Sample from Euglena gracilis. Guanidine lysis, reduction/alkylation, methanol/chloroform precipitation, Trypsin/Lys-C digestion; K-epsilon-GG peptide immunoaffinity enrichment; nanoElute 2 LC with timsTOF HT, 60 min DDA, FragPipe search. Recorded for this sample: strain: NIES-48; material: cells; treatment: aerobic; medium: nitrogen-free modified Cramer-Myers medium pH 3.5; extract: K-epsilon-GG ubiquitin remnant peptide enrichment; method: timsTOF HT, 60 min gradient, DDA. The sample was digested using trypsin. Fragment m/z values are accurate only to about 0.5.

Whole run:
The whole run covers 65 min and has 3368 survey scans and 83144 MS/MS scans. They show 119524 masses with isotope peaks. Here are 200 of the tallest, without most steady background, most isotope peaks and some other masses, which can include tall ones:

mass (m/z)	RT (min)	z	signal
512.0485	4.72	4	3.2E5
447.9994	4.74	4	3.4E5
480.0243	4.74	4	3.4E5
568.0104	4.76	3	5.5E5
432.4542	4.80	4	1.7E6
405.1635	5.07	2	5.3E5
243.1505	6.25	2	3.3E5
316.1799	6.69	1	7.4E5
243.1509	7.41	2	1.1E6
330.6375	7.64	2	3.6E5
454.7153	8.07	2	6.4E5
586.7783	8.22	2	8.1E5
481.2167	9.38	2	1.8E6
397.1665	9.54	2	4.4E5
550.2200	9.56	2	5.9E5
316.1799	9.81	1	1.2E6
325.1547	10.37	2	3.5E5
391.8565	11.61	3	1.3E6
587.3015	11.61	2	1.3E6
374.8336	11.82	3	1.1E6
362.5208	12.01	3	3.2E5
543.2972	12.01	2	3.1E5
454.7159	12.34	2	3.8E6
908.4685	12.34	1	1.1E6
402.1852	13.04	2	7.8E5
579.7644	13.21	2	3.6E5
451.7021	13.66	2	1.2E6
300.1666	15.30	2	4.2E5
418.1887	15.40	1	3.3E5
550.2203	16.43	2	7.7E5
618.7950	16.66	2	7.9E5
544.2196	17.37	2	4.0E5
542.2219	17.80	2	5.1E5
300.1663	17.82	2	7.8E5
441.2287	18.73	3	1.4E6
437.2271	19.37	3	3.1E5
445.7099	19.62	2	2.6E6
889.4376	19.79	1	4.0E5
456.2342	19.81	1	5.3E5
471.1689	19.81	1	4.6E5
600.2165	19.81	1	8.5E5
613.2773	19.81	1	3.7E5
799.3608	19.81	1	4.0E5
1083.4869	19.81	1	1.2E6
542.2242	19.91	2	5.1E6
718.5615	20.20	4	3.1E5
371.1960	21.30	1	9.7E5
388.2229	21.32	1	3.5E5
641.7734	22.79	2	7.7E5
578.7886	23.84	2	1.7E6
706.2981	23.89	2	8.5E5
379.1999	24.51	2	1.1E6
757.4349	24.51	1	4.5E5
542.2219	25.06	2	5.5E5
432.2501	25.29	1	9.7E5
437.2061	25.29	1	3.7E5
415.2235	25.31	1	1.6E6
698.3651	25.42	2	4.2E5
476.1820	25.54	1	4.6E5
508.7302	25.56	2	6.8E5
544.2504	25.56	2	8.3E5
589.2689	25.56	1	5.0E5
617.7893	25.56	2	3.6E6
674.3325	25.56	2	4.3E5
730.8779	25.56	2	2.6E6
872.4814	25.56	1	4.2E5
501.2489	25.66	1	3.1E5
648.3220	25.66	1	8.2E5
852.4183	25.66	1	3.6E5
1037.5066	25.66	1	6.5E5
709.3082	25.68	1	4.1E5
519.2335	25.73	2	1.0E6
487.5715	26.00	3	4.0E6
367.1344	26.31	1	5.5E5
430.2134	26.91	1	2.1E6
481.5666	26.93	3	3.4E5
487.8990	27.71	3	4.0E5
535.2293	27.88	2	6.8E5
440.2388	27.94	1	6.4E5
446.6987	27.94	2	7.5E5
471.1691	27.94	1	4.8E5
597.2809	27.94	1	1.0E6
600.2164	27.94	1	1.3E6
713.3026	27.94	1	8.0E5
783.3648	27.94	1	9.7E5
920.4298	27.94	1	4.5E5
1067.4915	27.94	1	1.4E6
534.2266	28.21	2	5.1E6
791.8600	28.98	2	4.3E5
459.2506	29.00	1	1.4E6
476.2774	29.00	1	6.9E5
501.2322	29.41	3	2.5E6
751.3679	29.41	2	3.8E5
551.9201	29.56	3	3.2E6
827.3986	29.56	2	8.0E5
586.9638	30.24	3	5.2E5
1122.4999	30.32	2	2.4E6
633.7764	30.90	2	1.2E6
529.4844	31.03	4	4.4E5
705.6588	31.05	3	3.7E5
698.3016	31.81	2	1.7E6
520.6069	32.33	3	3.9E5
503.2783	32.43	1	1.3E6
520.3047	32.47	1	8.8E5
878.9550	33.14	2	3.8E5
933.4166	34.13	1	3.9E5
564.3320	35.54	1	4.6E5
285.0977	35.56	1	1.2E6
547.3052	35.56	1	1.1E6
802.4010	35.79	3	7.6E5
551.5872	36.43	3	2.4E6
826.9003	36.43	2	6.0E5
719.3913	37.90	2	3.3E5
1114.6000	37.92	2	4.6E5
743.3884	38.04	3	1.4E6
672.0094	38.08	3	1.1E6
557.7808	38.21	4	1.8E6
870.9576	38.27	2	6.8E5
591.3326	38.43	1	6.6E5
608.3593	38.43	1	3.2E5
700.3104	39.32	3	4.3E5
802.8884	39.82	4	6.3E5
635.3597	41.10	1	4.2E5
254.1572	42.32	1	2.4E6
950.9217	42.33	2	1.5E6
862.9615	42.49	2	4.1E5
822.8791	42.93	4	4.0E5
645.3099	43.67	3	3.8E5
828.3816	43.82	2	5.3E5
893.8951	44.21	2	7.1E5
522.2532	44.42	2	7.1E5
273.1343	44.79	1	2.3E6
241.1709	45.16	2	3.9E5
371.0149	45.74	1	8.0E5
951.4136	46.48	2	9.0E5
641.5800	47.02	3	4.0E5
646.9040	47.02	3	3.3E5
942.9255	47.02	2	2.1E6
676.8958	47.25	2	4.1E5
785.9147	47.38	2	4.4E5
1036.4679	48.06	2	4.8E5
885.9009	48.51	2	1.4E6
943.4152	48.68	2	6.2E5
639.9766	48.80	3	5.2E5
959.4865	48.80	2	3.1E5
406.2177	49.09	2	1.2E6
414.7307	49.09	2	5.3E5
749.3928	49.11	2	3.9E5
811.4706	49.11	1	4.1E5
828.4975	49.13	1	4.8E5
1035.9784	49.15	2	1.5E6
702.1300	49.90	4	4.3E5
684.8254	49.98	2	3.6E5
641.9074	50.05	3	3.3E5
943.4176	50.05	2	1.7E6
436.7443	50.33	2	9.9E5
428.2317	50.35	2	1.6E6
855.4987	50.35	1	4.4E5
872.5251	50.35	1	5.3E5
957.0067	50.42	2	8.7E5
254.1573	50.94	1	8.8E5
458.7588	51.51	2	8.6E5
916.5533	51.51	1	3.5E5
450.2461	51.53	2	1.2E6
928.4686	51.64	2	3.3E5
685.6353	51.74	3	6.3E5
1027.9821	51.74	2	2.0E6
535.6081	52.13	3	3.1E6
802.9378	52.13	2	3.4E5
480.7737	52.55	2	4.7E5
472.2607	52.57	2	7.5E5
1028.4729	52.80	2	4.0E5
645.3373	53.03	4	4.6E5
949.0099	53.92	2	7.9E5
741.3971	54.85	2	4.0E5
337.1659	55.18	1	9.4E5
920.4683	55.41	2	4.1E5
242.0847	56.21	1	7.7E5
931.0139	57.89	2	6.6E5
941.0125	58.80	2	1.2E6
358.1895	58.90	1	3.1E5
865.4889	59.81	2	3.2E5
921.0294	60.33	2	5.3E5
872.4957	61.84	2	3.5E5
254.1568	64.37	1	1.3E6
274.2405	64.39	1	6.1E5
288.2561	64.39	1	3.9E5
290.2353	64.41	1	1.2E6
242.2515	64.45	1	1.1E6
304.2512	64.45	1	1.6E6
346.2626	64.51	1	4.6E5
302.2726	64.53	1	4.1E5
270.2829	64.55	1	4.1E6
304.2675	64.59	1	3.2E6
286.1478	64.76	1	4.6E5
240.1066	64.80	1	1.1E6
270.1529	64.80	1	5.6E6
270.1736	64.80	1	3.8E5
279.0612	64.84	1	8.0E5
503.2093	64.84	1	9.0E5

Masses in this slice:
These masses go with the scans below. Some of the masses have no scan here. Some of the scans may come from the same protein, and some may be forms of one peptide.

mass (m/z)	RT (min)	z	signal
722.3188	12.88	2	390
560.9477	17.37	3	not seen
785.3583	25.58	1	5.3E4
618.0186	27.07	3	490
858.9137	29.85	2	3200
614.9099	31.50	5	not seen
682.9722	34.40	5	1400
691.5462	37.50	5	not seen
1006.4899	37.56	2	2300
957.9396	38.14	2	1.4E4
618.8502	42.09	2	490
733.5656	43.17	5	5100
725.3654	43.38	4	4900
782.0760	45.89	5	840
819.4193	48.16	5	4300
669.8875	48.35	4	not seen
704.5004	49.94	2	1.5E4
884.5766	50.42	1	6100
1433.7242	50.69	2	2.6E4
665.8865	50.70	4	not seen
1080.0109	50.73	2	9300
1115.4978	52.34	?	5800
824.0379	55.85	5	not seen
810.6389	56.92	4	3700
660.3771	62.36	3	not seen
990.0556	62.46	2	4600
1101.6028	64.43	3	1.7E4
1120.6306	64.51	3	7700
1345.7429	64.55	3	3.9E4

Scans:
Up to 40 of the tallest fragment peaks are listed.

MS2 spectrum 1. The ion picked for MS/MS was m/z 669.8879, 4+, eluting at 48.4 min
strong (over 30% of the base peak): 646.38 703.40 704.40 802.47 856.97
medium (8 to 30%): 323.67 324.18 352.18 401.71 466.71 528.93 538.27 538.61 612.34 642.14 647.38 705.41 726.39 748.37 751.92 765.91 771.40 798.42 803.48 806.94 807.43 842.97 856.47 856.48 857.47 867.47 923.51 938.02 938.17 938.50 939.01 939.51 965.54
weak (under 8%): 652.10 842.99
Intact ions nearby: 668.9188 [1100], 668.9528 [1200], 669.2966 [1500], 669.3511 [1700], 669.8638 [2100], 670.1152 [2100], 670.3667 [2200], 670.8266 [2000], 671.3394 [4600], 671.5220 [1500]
Best match: AAIEKVNGM[Oxidation]LLKSLQVYVGPFVKR - good, 90%
Fragment matches: 646.38: y5 | 323.67: y5++ | 703.40: y6 +G | 352.18: y6++ | 802.47: y7 +V | 401.71: y7++ | 965.54: y8 +Y | 612.34: b6 | 726.39: b7 +N | 806.94: b15++ | 856.97: b16++ +V | 938.02: b17++ +Y | 647.38: y5 isotope | 704.40: y6 isotope | 803.48: y7 isotope

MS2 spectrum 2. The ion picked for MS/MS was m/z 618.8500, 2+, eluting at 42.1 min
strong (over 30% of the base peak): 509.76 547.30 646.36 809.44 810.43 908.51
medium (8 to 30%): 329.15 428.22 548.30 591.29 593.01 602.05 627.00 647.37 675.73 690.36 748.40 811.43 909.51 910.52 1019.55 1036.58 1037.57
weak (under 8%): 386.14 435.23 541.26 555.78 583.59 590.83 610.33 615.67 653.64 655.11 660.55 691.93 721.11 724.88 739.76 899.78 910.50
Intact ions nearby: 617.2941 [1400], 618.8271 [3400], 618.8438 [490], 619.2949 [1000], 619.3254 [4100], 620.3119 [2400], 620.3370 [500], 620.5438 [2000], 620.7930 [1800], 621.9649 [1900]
Best match: SLQVYVGPFVK - firm, 99%
Fragment matches: 547.30: y5 | 646.36: y6 +V | 809.44: y7 +Y | 908.51: y8 +V | 1036.58: y9 +Q | 329.15: b3 +SLQ | 428.22: b4 +V | 591.29: b5 +Y | 690.36: b6 +V | 1019.55: y9-NH3 | 548.30: y5 isotope | 647.37: y6 isotope | 810.43: y7 isotope | 909.51: y8 isotope

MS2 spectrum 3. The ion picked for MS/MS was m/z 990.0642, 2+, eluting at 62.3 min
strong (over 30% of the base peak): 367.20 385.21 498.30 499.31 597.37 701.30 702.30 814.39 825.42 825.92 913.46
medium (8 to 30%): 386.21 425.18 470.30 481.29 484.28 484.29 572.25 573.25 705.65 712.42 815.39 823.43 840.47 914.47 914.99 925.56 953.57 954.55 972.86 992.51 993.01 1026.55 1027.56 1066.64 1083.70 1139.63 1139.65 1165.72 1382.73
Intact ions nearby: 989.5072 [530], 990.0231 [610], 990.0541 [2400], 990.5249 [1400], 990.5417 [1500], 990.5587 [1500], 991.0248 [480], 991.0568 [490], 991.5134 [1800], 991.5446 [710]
Best match: AISLIVNELLVIEFYSR - firm, 99%
Fragment matches: 425.18: y3 +YSR | 572.25: y4 +F | 701.30: y5 +E | 814.39: y6 +I | 913.46: y7 +V | 1026.55: y8 +L | 1139.65: y9 +L | 1382.73: y11 +NE | 385.21: b4 | 498.30: b5 +I | 597.37: b6 +V | 840.47: b8 +NE | 953.57: b9 +L | 1066.64: b10 +L | 1165.72: b11 +V | 367.20: b4-H2O | 481.29: b5-NH3 | 823.43: b8-NH3 | 470.30: a5 | 925.56: a9 | 386.21: b4 isotope | 702.30: y5 isotope | 815.39: y6 isotope | 914.47: y7 isotope

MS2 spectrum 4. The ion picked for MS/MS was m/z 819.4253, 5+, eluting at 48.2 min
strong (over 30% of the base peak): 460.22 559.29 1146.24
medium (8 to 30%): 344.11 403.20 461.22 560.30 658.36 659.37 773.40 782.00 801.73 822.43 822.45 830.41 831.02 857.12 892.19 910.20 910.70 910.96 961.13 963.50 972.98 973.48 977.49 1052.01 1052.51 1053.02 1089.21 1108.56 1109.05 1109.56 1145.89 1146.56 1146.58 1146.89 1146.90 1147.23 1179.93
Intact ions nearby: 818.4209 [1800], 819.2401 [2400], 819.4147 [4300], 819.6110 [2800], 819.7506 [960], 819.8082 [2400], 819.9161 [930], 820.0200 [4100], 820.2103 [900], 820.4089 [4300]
Best match: DEVLPPSC[Carbamidomethyl]RHRVAVEAGATGLWWKYVGLDGDVVGIDR - good, 90%
Fragment matches: 403.20: y3 +IDR | 460.22: y4 +G | 559.29: y5 +V | 658.36: y6 +V | 773.40: y7 +D | 830.41: y8 +G | 344.11: b3 +DEV | 973.48: b18++ | 1052.01: b20++ +TG | 1109.05: b21++ +L | 801.73: b22+++ +W | 1146.24: b31+++ | 461.22: y4 isotope | 560.30: y5 isotope | 659.37: y6 isotope

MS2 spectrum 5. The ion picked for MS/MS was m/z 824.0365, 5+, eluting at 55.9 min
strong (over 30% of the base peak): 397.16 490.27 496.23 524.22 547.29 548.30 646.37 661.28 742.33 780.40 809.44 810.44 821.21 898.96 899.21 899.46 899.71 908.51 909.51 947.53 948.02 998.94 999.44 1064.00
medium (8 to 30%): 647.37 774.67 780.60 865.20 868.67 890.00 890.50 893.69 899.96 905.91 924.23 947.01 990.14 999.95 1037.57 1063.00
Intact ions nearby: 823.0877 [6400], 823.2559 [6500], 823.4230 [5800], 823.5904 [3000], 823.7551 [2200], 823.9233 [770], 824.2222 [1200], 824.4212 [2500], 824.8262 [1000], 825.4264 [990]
Compared with scan 2, the neutral mass is about 2879.46 Da heavier. The peaks in common include that scan's y5, y6, y7 and y8.
Best match: GYGFVHFESEESSRAAIEKVNGMLLKSLQVYVGPFVK - good, 90%
Fragment matches: 490.27: y4 | 547.29: y5 +G | 646.37: y6 +V | 809.44: y7 +Y | 908.51: y8 +V | 890.00: y16++ | 947.01: y17++ +N | 524.22: b5 | 661.28: b6 +H | 999.44: b18++ | 1063.00: b19++ +K | 742.33: b20+++ +V | 890.50: y8-H2O | 990.14: b18-H2O++ or b27+++ | 548.30: y5 isotope | 647.37: y6 isotope | 810.44: y7 isotope | 909.51: y8 isotope

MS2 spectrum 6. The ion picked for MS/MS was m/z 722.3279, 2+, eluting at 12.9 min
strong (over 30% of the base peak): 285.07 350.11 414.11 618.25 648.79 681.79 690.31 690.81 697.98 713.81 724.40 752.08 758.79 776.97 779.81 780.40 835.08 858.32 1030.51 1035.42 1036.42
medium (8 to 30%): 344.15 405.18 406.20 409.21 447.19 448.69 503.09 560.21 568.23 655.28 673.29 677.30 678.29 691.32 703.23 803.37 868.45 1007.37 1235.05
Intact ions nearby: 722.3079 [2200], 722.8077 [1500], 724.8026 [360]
Best match: M[Oxidation]HEYSGSNLYVK - good, 90%
Fragment matches: 409.21: y3 +YVK | 780.40: y7 | 1030.51: y9 +YS | 648.79: y11++ +HE | 285.07: b2 +M[Oxidation]H | 414.11: b3 +E | 1035.42: b9 | 618.25: y5-H2O | 560.21: b4-NH3 | 703.23: b6-H2O | 1007.37: a9 | 1036.42: b9 isotope

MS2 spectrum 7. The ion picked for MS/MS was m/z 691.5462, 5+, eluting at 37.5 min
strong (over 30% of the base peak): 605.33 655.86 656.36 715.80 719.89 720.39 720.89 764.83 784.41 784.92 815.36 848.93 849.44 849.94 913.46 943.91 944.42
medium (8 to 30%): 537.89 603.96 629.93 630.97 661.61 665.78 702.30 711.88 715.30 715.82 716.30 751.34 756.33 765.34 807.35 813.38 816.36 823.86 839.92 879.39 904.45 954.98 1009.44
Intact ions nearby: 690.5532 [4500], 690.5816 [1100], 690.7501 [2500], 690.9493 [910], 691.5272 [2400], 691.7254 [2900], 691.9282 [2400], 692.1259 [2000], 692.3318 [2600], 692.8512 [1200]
Best match: AVEEC[Carbamidomethyl]HGKFIEEVTQEEQTLYVQRFQKK - good, 90%
Fragment matches: 913.46: y14++ | 1009.44: y24+++ | 764.83: b13++ | 815.36: b14++ +T | 879.39: b15++ +Q | 944.42: b16++ +E | 629.93: b16+++ | 715.30: b12++ or b18+++

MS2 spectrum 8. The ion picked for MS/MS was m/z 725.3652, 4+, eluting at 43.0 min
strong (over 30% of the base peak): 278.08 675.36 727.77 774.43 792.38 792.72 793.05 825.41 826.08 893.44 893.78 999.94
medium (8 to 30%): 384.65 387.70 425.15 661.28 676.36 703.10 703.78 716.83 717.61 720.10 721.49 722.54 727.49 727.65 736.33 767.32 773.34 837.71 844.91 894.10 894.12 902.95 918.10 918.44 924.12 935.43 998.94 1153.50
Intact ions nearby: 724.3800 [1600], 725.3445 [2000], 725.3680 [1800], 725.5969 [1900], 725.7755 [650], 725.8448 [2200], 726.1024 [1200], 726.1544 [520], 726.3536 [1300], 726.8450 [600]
Best match: GYGFVHFESEESSRAAIEKVNGMLLK - good, 90%
Fragment matches: 675.36: y6 | 774.43: y7 +V | 387.70: y7++ | 792.72: y21+++ | 825.41: y22+++ +V | 893.78: y24+++ +GF | 278.08: b3 +GYG | 425.15: b4 +F | 661.28: b6 +VH | 1153.50: b10 | 998.94: b18++ | 918.44: b25+++ | 676.36: y6 isotope

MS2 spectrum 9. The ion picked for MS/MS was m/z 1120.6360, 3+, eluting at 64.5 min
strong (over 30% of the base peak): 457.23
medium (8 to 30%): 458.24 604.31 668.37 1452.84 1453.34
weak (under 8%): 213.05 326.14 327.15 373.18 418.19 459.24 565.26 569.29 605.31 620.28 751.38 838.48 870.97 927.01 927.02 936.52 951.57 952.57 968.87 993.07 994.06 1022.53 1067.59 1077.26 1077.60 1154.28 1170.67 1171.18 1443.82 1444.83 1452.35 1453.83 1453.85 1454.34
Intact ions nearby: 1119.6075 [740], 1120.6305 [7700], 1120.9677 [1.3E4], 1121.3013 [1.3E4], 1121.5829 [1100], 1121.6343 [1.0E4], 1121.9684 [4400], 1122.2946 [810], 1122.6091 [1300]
Best match: LSTAPVVAVLWFTLTASLLIEINRFFPDIL - good, 90%
Fragment matches: 457.23: y4 | 604.31: y5 +F | 751.38: y6 +F | 373.18: b4 | 569.29: b6 +PV | 668.37: b7 +V | 838.48: b9 +AV | 951.57: b10 +L | 1452.35: b26++ | 927.01: b18-H2O++ | 458.24: y4 isotope | 605.31: y5 isotope

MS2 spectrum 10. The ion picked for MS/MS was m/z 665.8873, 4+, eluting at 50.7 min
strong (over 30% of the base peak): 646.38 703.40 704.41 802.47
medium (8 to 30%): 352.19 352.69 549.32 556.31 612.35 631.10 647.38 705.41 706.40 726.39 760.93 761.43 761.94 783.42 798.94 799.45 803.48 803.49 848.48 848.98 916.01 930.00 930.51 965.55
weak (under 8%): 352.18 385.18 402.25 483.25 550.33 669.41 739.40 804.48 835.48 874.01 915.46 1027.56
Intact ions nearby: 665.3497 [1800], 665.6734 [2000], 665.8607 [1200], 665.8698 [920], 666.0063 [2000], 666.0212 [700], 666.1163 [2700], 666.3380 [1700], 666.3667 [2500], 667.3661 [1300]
Compared with scan 1, this peptide measures about 16.00 Da lighter. Shared peaks include scan 1's b6, b7, y5, y6, y6++, y7 and y8. Shifted by that mass, divided by the ion's charge: scan 1's b15++ to 798.94, b16++ to 848.48, b17++ to 930.00.
Best match: AAIEKVNGMLLKSLQVYVGPFVKR - firm, 99%
Fragment matches: 402.25: y3 +VKR | 549.32: y4 +F | 646.38: y5 +P | 703.40: y6 +G | 352.19: y6++ | 802.47: y7 +V | 965.55: y8 +Y | 483.25: y8++ | 760.93: y13++ | 874.01: y15++ +LL | 385.18: b4 | 612.35: b6 +KV | 726.39: b7 +N | 783.42: b8 +G | 1027.56: b10 +ML | 798.94: b15++ | 848.48: b16++ +V | 930.00: b17++ +Y | 669.41: b13-H2O++ | 550.33: y4 isotope | 647.38: y5 isotope | 704.41: y6 isotope | 803.48: y7 isotope

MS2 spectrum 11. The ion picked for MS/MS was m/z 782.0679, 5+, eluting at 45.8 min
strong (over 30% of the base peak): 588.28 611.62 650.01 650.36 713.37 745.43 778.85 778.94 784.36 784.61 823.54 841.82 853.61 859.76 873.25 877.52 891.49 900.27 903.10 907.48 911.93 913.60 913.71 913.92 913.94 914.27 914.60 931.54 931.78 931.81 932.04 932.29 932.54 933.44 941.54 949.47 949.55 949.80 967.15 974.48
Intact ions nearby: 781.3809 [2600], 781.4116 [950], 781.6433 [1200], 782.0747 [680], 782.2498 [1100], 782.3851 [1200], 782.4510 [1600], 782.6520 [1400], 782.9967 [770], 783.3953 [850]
Best match: no reliable match

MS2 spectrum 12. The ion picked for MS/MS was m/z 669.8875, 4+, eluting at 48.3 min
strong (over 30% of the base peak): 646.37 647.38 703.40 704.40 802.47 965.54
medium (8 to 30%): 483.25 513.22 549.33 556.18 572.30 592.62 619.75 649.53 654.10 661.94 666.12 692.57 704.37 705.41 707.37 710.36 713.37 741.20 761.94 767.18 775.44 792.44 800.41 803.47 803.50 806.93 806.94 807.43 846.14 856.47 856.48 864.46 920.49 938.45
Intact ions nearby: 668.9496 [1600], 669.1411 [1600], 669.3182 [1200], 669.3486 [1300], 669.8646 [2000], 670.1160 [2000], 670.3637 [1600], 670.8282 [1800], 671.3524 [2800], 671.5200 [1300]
Same precursor as scan 1 and at about the same time. The peaks in common include that scan's b15++, b16++, y5, y6, y7 and y8.
Best match: AAIEKVNGM[Oxidation]LLKSLQVYVGPFVKR - good, 90%
Fragment matches: 549.33: y4 | 646.37: y5 +P | 703.40: y6 +G | 802.47: y7 +V | 965.54: y8 +Y | 483.25: y8++ | 513.22: b5 | 806.93: b15++ | 856.48: b16++ +V | 704.37: y6 isotope | 803.47: y7 isotope

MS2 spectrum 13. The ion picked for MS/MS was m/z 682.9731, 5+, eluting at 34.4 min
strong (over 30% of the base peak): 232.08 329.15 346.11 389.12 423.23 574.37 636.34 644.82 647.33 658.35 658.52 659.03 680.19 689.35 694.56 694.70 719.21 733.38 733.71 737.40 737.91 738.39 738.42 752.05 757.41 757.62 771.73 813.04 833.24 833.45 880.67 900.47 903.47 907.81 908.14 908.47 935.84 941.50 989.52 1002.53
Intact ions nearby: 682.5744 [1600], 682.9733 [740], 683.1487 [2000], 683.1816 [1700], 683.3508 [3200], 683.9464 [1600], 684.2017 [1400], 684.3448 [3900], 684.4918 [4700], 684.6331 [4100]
Best match: SLQVYVGPFVKRSIRTHQNAQTYTNVYIK - good, 90%
Fragment matches: 423.23: y3 +YIK | 636.34: y5 +NV | 737.40: y6 +T | 900.47: y7 +Y | 329.15: b3 +SLQ

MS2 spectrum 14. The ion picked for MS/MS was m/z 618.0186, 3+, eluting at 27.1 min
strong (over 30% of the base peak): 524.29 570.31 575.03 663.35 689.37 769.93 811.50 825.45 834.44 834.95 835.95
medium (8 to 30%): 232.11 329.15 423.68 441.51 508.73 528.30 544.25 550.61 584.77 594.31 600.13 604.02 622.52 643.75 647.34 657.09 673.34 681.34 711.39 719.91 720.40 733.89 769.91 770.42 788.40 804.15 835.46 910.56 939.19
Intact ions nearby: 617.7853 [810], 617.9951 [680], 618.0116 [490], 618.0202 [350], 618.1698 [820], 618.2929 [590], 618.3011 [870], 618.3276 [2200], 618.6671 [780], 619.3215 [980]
Best match: ALETLNYHVIKGQPIR - firm, 99%
Fragment matches: 570.31: y5 | 811.50: y7 +IK | 910.56: y8 +V | 524.29: y9++ +H | 663.35: y11++ +NY | 719.91: y12++ +L | 769.93: y13++ +T | 834.44: y14++ +E | 528.30: b5 | 681.34: y6-NH3 | 788.40: b7-NH3

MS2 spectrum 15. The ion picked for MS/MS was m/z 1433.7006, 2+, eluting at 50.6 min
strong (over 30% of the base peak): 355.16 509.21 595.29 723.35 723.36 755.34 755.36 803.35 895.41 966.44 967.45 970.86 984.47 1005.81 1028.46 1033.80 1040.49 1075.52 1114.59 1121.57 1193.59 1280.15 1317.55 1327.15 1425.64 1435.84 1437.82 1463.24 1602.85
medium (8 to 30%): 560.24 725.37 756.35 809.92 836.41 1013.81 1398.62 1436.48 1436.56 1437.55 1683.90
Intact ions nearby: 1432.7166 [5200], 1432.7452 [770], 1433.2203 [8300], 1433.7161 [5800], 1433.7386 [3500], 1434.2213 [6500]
Best match: no peptide assigned

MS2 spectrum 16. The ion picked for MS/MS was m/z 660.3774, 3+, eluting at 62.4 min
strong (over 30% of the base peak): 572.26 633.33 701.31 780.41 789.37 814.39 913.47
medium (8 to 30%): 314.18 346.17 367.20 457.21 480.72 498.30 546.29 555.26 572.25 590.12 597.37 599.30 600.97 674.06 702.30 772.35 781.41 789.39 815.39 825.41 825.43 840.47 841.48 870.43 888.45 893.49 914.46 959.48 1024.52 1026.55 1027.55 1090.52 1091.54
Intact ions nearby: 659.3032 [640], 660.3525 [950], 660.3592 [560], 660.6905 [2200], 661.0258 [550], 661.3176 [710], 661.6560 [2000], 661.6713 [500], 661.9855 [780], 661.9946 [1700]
Same neutral mass as scan 3, in a different charge state and at about the same time. Recurring here: scan 3's b5, b6, b8, y4, y5, y6, y7 and y8.
Best match: AISLIVNELLVIEFYSR - firm, 99%
Fragment matches: 572.26: y4 | 701.31: y5 +E | 814.39: y6 +I | 913.47: y7 +V | 457.21: y7++ | 1026.55: y8 +L | 498.30: b5 | 597.37: b6 +V | 840.47: b8 +NE | 555.26: y4-NH3 | 367.20: b4-H2O | 702.30: y5 isotope | 815.39: y6 isotope | 841.48: b8 isotope | 914.46: y7 isotope | 1027.55: y8 isotope

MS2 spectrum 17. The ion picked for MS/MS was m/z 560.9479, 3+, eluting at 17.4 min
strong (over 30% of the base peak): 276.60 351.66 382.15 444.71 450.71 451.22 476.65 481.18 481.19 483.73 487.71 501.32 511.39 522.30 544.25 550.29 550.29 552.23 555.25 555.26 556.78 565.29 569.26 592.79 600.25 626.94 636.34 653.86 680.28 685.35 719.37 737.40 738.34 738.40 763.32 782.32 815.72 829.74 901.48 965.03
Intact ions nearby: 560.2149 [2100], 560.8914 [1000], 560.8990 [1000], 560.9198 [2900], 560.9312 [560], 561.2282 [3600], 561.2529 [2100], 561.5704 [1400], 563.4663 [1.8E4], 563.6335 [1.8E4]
Best match: THQNAQTYTNVYIK - firm, 99%
Fragment matches: 522.30: y4 | 636.34: y5 +N | 737.40: y6 +T | 451.22: y7++ +Y | 501.32: y8++ +T | 565.29: y9++ +Q | 481.18: b4 | 552.23: b5 +A | 276.60: b5++ | 680.28: b6 +Q | 555.25: precursor-H2O+++ | 738.34: y6 isotope

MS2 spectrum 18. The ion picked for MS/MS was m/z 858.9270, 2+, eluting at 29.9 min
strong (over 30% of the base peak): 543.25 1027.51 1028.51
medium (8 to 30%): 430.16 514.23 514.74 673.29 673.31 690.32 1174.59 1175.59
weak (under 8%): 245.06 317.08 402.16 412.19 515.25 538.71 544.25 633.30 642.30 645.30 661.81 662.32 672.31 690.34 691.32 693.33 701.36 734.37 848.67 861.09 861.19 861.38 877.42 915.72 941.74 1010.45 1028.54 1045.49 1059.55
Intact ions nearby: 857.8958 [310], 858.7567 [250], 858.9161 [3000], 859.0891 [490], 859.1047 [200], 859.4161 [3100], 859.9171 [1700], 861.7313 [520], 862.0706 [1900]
Best match: DSNLLFPPEASEK[GG]R - good, 90%
Fragment matches: 633.30: y4 | 1027.51: y8 | 514.23: y8++ | 1174.59: y9 +F | 317.08: b3 +DSN | 430.16: b4 +L | 543.25: b5 +L | 690.32: b6 +F | 1010.45: y8-NH3 | 412.19: b4-H2O | 672.31: b6-H2O | 673.31: b6-NH3 | 402.16: a4 | 662.32: a6 | 544.25: b5 isotope | 1028.51: y8 isotope | 1175.59: y9 isotope

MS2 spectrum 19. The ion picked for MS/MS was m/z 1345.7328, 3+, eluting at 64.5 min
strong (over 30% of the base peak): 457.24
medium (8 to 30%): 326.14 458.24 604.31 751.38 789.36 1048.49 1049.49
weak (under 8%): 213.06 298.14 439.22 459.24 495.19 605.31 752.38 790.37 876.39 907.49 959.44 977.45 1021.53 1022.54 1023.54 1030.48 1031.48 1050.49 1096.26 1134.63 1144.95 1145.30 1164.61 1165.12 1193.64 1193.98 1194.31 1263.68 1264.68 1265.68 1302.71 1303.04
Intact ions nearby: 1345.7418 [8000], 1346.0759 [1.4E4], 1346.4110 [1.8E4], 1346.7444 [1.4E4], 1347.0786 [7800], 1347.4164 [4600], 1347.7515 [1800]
Compared with scan 9, this peptide measures about 675.29 Da heavier. The peaks in common include scan 9's y4, y5 and y6. Moved by the same mass: scan 9's b4 to 1048.49 (b9 here).
Best match: YFTTYLSTAPVVAVLWFTLTASLLIEINRFFPDIL - good, 90%
Fragment matches: 457.24: y4 | 604.31: y5 +F | 751.38: y6 +F | 907.49: y7 +R | 1021.53: y8 +N | 1134.63: y9 +I | 1263.68: y10 +E | 789.36: b6 | 876.39: b7 +S | 977.45: b8 +T | 1048.49: b9 +A | 439.22: y4-H2O | 495.19: b4-H2O | 959.44: b8-H2O | 1030.48: b9-H2O | 1164.61: b21-H2O++ | 1264.68: b23-H2O++ | 458.24: y4 isotope | 605.31: y5 isotope | 752.38: y6 isotope | 790.37: b6 isotope | 1022.54: y8 isotope | 1031.48: b9-H2O isotope | 1049.49: b9 isotope

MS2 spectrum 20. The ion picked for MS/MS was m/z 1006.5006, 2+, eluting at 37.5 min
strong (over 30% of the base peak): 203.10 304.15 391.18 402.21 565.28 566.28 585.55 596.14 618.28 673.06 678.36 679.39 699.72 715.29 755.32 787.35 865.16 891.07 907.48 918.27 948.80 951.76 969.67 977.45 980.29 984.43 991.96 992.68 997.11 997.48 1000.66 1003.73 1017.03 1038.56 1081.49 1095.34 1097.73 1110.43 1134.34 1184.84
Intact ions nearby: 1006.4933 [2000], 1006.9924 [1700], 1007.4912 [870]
Best match: FIEEVTQEEQTLYVQR - good, 90%
Fragment matches: 402.21: y3 +VQR | 565.28: y4 +Y | 678.36: y5 +L | 907.48: y7 +QT | 618.28: b5 | 997.48: precursor-H2O++ | 679.39: y5 isotope

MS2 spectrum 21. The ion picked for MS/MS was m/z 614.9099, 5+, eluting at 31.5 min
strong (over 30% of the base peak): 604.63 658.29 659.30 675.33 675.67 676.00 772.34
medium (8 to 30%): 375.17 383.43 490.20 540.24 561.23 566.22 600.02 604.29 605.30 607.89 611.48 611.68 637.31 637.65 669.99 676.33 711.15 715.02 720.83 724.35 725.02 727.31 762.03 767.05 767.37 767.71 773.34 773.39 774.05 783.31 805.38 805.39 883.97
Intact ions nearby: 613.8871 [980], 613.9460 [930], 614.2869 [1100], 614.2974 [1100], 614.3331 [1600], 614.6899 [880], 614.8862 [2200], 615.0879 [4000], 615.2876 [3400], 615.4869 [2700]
Best match: VC[Carbamidomethyl]RDIVTRRSLGYAYVNFQNPADAER - good, 90%
Fragment matches: 375.17: y3 +AER | 490.20: y4 +D | 561.23: y5 +A | 658.29: y6 +P | 772.34: y7 +N | 604.63: b15+++ | 675.67: b17+++ +VN | 611.48: precursor-H2O^5 | 659.30: y6 isotope | 773.34: y7 isotope

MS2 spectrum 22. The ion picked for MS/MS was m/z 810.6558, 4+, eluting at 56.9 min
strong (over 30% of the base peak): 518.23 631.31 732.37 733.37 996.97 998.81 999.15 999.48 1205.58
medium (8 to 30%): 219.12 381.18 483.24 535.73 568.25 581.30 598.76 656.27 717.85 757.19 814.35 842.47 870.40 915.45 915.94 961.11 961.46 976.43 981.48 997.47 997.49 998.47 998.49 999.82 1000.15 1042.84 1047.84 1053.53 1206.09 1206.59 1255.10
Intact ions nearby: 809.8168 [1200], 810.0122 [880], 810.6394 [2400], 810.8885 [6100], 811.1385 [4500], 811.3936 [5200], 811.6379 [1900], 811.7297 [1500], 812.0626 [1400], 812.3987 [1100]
Best match: FVLSAGHGSMFLYGWLHVSGFDVTIDDIR - good, 90%
Fragment matches: 631.31: y5 | 732.37: y6 +T | 915.45: y16++ | 996.97: y17++ +Y | 1053.53: y18++ +L | 961.11: y26+++ | 998.81: y27+++ +L | 568.25: b11++ | 1205.58: b22++ | 1255.10: b23++ +V | 870.40: b24+++ +T | 814.35: y7-NH3 | 219.12: a2 | 518.23: y4 or b5 | 733.37: y6 isotope

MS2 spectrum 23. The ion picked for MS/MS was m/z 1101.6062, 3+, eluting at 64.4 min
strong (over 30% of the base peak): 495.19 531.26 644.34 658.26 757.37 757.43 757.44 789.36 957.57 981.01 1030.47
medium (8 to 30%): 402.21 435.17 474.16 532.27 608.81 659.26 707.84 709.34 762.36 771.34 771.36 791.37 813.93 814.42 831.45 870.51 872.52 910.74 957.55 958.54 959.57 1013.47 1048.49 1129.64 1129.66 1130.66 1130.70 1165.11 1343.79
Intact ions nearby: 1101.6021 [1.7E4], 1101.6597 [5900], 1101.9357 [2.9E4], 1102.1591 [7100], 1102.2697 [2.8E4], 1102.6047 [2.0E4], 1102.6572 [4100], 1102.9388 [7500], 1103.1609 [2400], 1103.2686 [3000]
Against scan 19, the neutral mass is about 732.38 Da lighter. Shared peaks include that scan's b6 and b9. Shifted by that mass: that scan's y9 to 402.21 (y3 here), y10 to 531.26 (y4 here).
Best match: YFTTYLSTAPVVAVLWFTLTASLLIEINR - good, 90%
Fragment matches: 402.21: y3 +INR | 531.26: y4 +E | 644.34: y5 +I | 757.43: y6 +L | 870.51: y7 +L | 957.57: y8 +S | 1129.64: y10 +TA | 1343.79: y12 +TL | 789.36: b6 | 1048.49: b9 +STA | 707.84: b13++ | 813.93: b15++ +VL | 495.19: b4-H2O | 658.26: b5-H2O | 771.36: b6-H2O | 981.01: y17++ or b17++ | 1030.47: y18++ or b9-H2O | 532.27: y4 isotope | 958.54: y8 isotope

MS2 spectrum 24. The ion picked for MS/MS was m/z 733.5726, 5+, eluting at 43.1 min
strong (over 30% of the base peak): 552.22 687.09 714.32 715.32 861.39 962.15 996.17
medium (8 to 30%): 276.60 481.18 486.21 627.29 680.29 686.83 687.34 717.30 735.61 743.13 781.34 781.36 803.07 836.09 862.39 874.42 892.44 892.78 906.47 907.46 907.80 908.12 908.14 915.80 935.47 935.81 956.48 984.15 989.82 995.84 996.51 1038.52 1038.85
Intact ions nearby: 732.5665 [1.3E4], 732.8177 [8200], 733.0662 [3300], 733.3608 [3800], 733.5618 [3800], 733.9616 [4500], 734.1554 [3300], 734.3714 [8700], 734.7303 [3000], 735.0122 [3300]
Relative to scan 17, this peptide measures about 1983.00 Da heavier. The peaks in common include that scan's b4, b5, b5++ and b6.
Best match: THQNAQTYTNVYIKNLKKGITEEQFSEFFGK - good, 90%
Fragment matches: 627.29: y5 | 714.32: y6 +S | 861.39: y7 +F | 803.07: y20+++ | 836.09: y21+++ +V | 907.80: y23+++ +TN | 962.15: y24+++ +Y | 995.84: y25+++ +T | 1038.52: y26+++ +Q | 481.18: b4 | 552.22: b5 +A | 276.60: b5++ | 680.29: b6 +Q | 781.34: b7 +T | 892.78: b23+++ | 935.47: b24+++ or y16-H2O++ | 715.32: y6 isotope | 862.39: y7 isotope

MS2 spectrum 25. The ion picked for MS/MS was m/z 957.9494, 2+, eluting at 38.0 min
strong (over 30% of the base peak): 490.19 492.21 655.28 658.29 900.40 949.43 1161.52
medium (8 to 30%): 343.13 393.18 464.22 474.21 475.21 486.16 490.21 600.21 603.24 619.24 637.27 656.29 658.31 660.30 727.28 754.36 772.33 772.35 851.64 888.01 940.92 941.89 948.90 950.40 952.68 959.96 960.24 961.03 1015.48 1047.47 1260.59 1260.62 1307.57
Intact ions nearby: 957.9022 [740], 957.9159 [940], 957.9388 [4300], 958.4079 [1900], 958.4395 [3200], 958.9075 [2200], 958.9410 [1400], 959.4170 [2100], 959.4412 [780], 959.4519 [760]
Compared with scan 21, this peptide measures about 1155.63 Da lighter. Recurring here: scan 21's y4, y6 and y7.
Best match: SLGYAYVNFQNPADAER - firm, 99%
Fragment matches: 490.19: y4 | 658.29: y6 +PA | 772.33: y7 +N | 900.40: y8 +Q | 1047.47: y9 +F | 1161.52: y10 +N | 1260.62: y11 +V | 492.21: b5 | 655.28: b6 +Y | 754.36: b7 +V | 1015.48: b9 +NF | 474.21: b5-H2O | 637.27: b6-H2O | 393.18: a4 | 464.22: a5 | 948.90: precursor-H2O++ | 656.29: b6 isotope

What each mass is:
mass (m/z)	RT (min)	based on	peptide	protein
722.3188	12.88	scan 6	M[Oxidation]HEYSGSNLYVK	PABP1D
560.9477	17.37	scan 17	THQNAQTYTNVYIK	PABP1D
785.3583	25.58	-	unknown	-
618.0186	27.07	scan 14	ALETLNYHVIKGQPIR	PABP1D
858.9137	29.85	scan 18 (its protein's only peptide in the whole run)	DSNLLFPPEASEK[GG]R	40S small subunit ribosomal protein eS27 (A0A7L5NT12) (rests on one peptide)
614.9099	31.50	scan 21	VC[Carbamidomethyl]RDIVTRRSLGYAYVNFQNPADAER	PABP1D
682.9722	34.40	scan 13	SLQVYVGPFVKRSIRTHQNAQTYTNVYIK	PABP1D
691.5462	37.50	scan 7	AVEEC[Carbamidomethyl]HGKFIEEVTQEEQTLYVQRFQKK	PABP1D
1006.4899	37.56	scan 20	FIEEVTQEEQTLYVQR	PABP1D
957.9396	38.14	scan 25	SLGYAYVNFQNPADAER	PABP1D
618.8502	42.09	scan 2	SLQVYVGPFVK	PABP1D
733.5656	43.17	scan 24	THQNAQTYTNVYIKNLKKGITEEQFSEFFGK	PABP1D
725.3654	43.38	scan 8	GYGFVHFESEESSRAAIEKVNGMLLK	PABP1D
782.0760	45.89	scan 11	unknown	-
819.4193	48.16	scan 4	DEVLPPSC[Carbamidomethyl]RHRVAVEAGATGLWWKYVGLDGDVVGIDR	Transketolase (A6YAZ6)
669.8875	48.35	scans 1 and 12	AAIEKVNGM[Oxidation]LLKSLQVYVGPFVKR	PABP1D
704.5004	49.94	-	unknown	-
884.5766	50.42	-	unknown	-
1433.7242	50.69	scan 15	unknown	-
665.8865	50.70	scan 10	AAIEKVNGMLLKSLQVYVGPFVKR	PABP1D
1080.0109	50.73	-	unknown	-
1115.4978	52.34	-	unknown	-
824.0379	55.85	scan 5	GYGFVHFESEESSRAAIEKVNGMLLKSLQVYVGPFVK	PABP1D
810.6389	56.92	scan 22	FVLSAGHGSMFLYGWLHVSGFDVTIDDIR	Transketolase (A6YAZ6)
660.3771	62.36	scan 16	AISLIVNELLVIEFYSR	rps4
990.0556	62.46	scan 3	AISLIVNELLVIEFYSR	rps4
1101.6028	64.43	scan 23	YFTTYLSTAPVVAVLWFTLTASLLIEINR	psaJ
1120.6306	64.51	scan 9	LSTAPVVAVLWFTLTASLLIEINRFFPDIL	psaJ
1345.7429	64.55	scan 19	YFTTYLSTAPVVAVLWFTLTASLLIEINRFFPDIL	psaJ

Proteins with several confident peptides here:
- Scans 1, 2, 5, 6, 7, 8, 10, 12, 13, 14, 17, 20, 21, 24 and 25: 13 peptides of Polyadenylate-binding protein (PABP1D, A0AA51UD16, Euglena gracilis). These scans cover residues 38-79, 136-207, 239-266 and 285-296 of its 615 residues.
- Scans 4 and 22: 2 peptides of Transketolase (A6YAZ6, Euglena gracilis). These scans cover residues 65-93 and 593-629 of its 677 residues.
- Scans 9, 19 and 23: 3 peptides of Photosystem I reaction center subunit IX (psaJ, P30394, Euglena gracilis). These scans cover residues 3-37 of its 37 residues.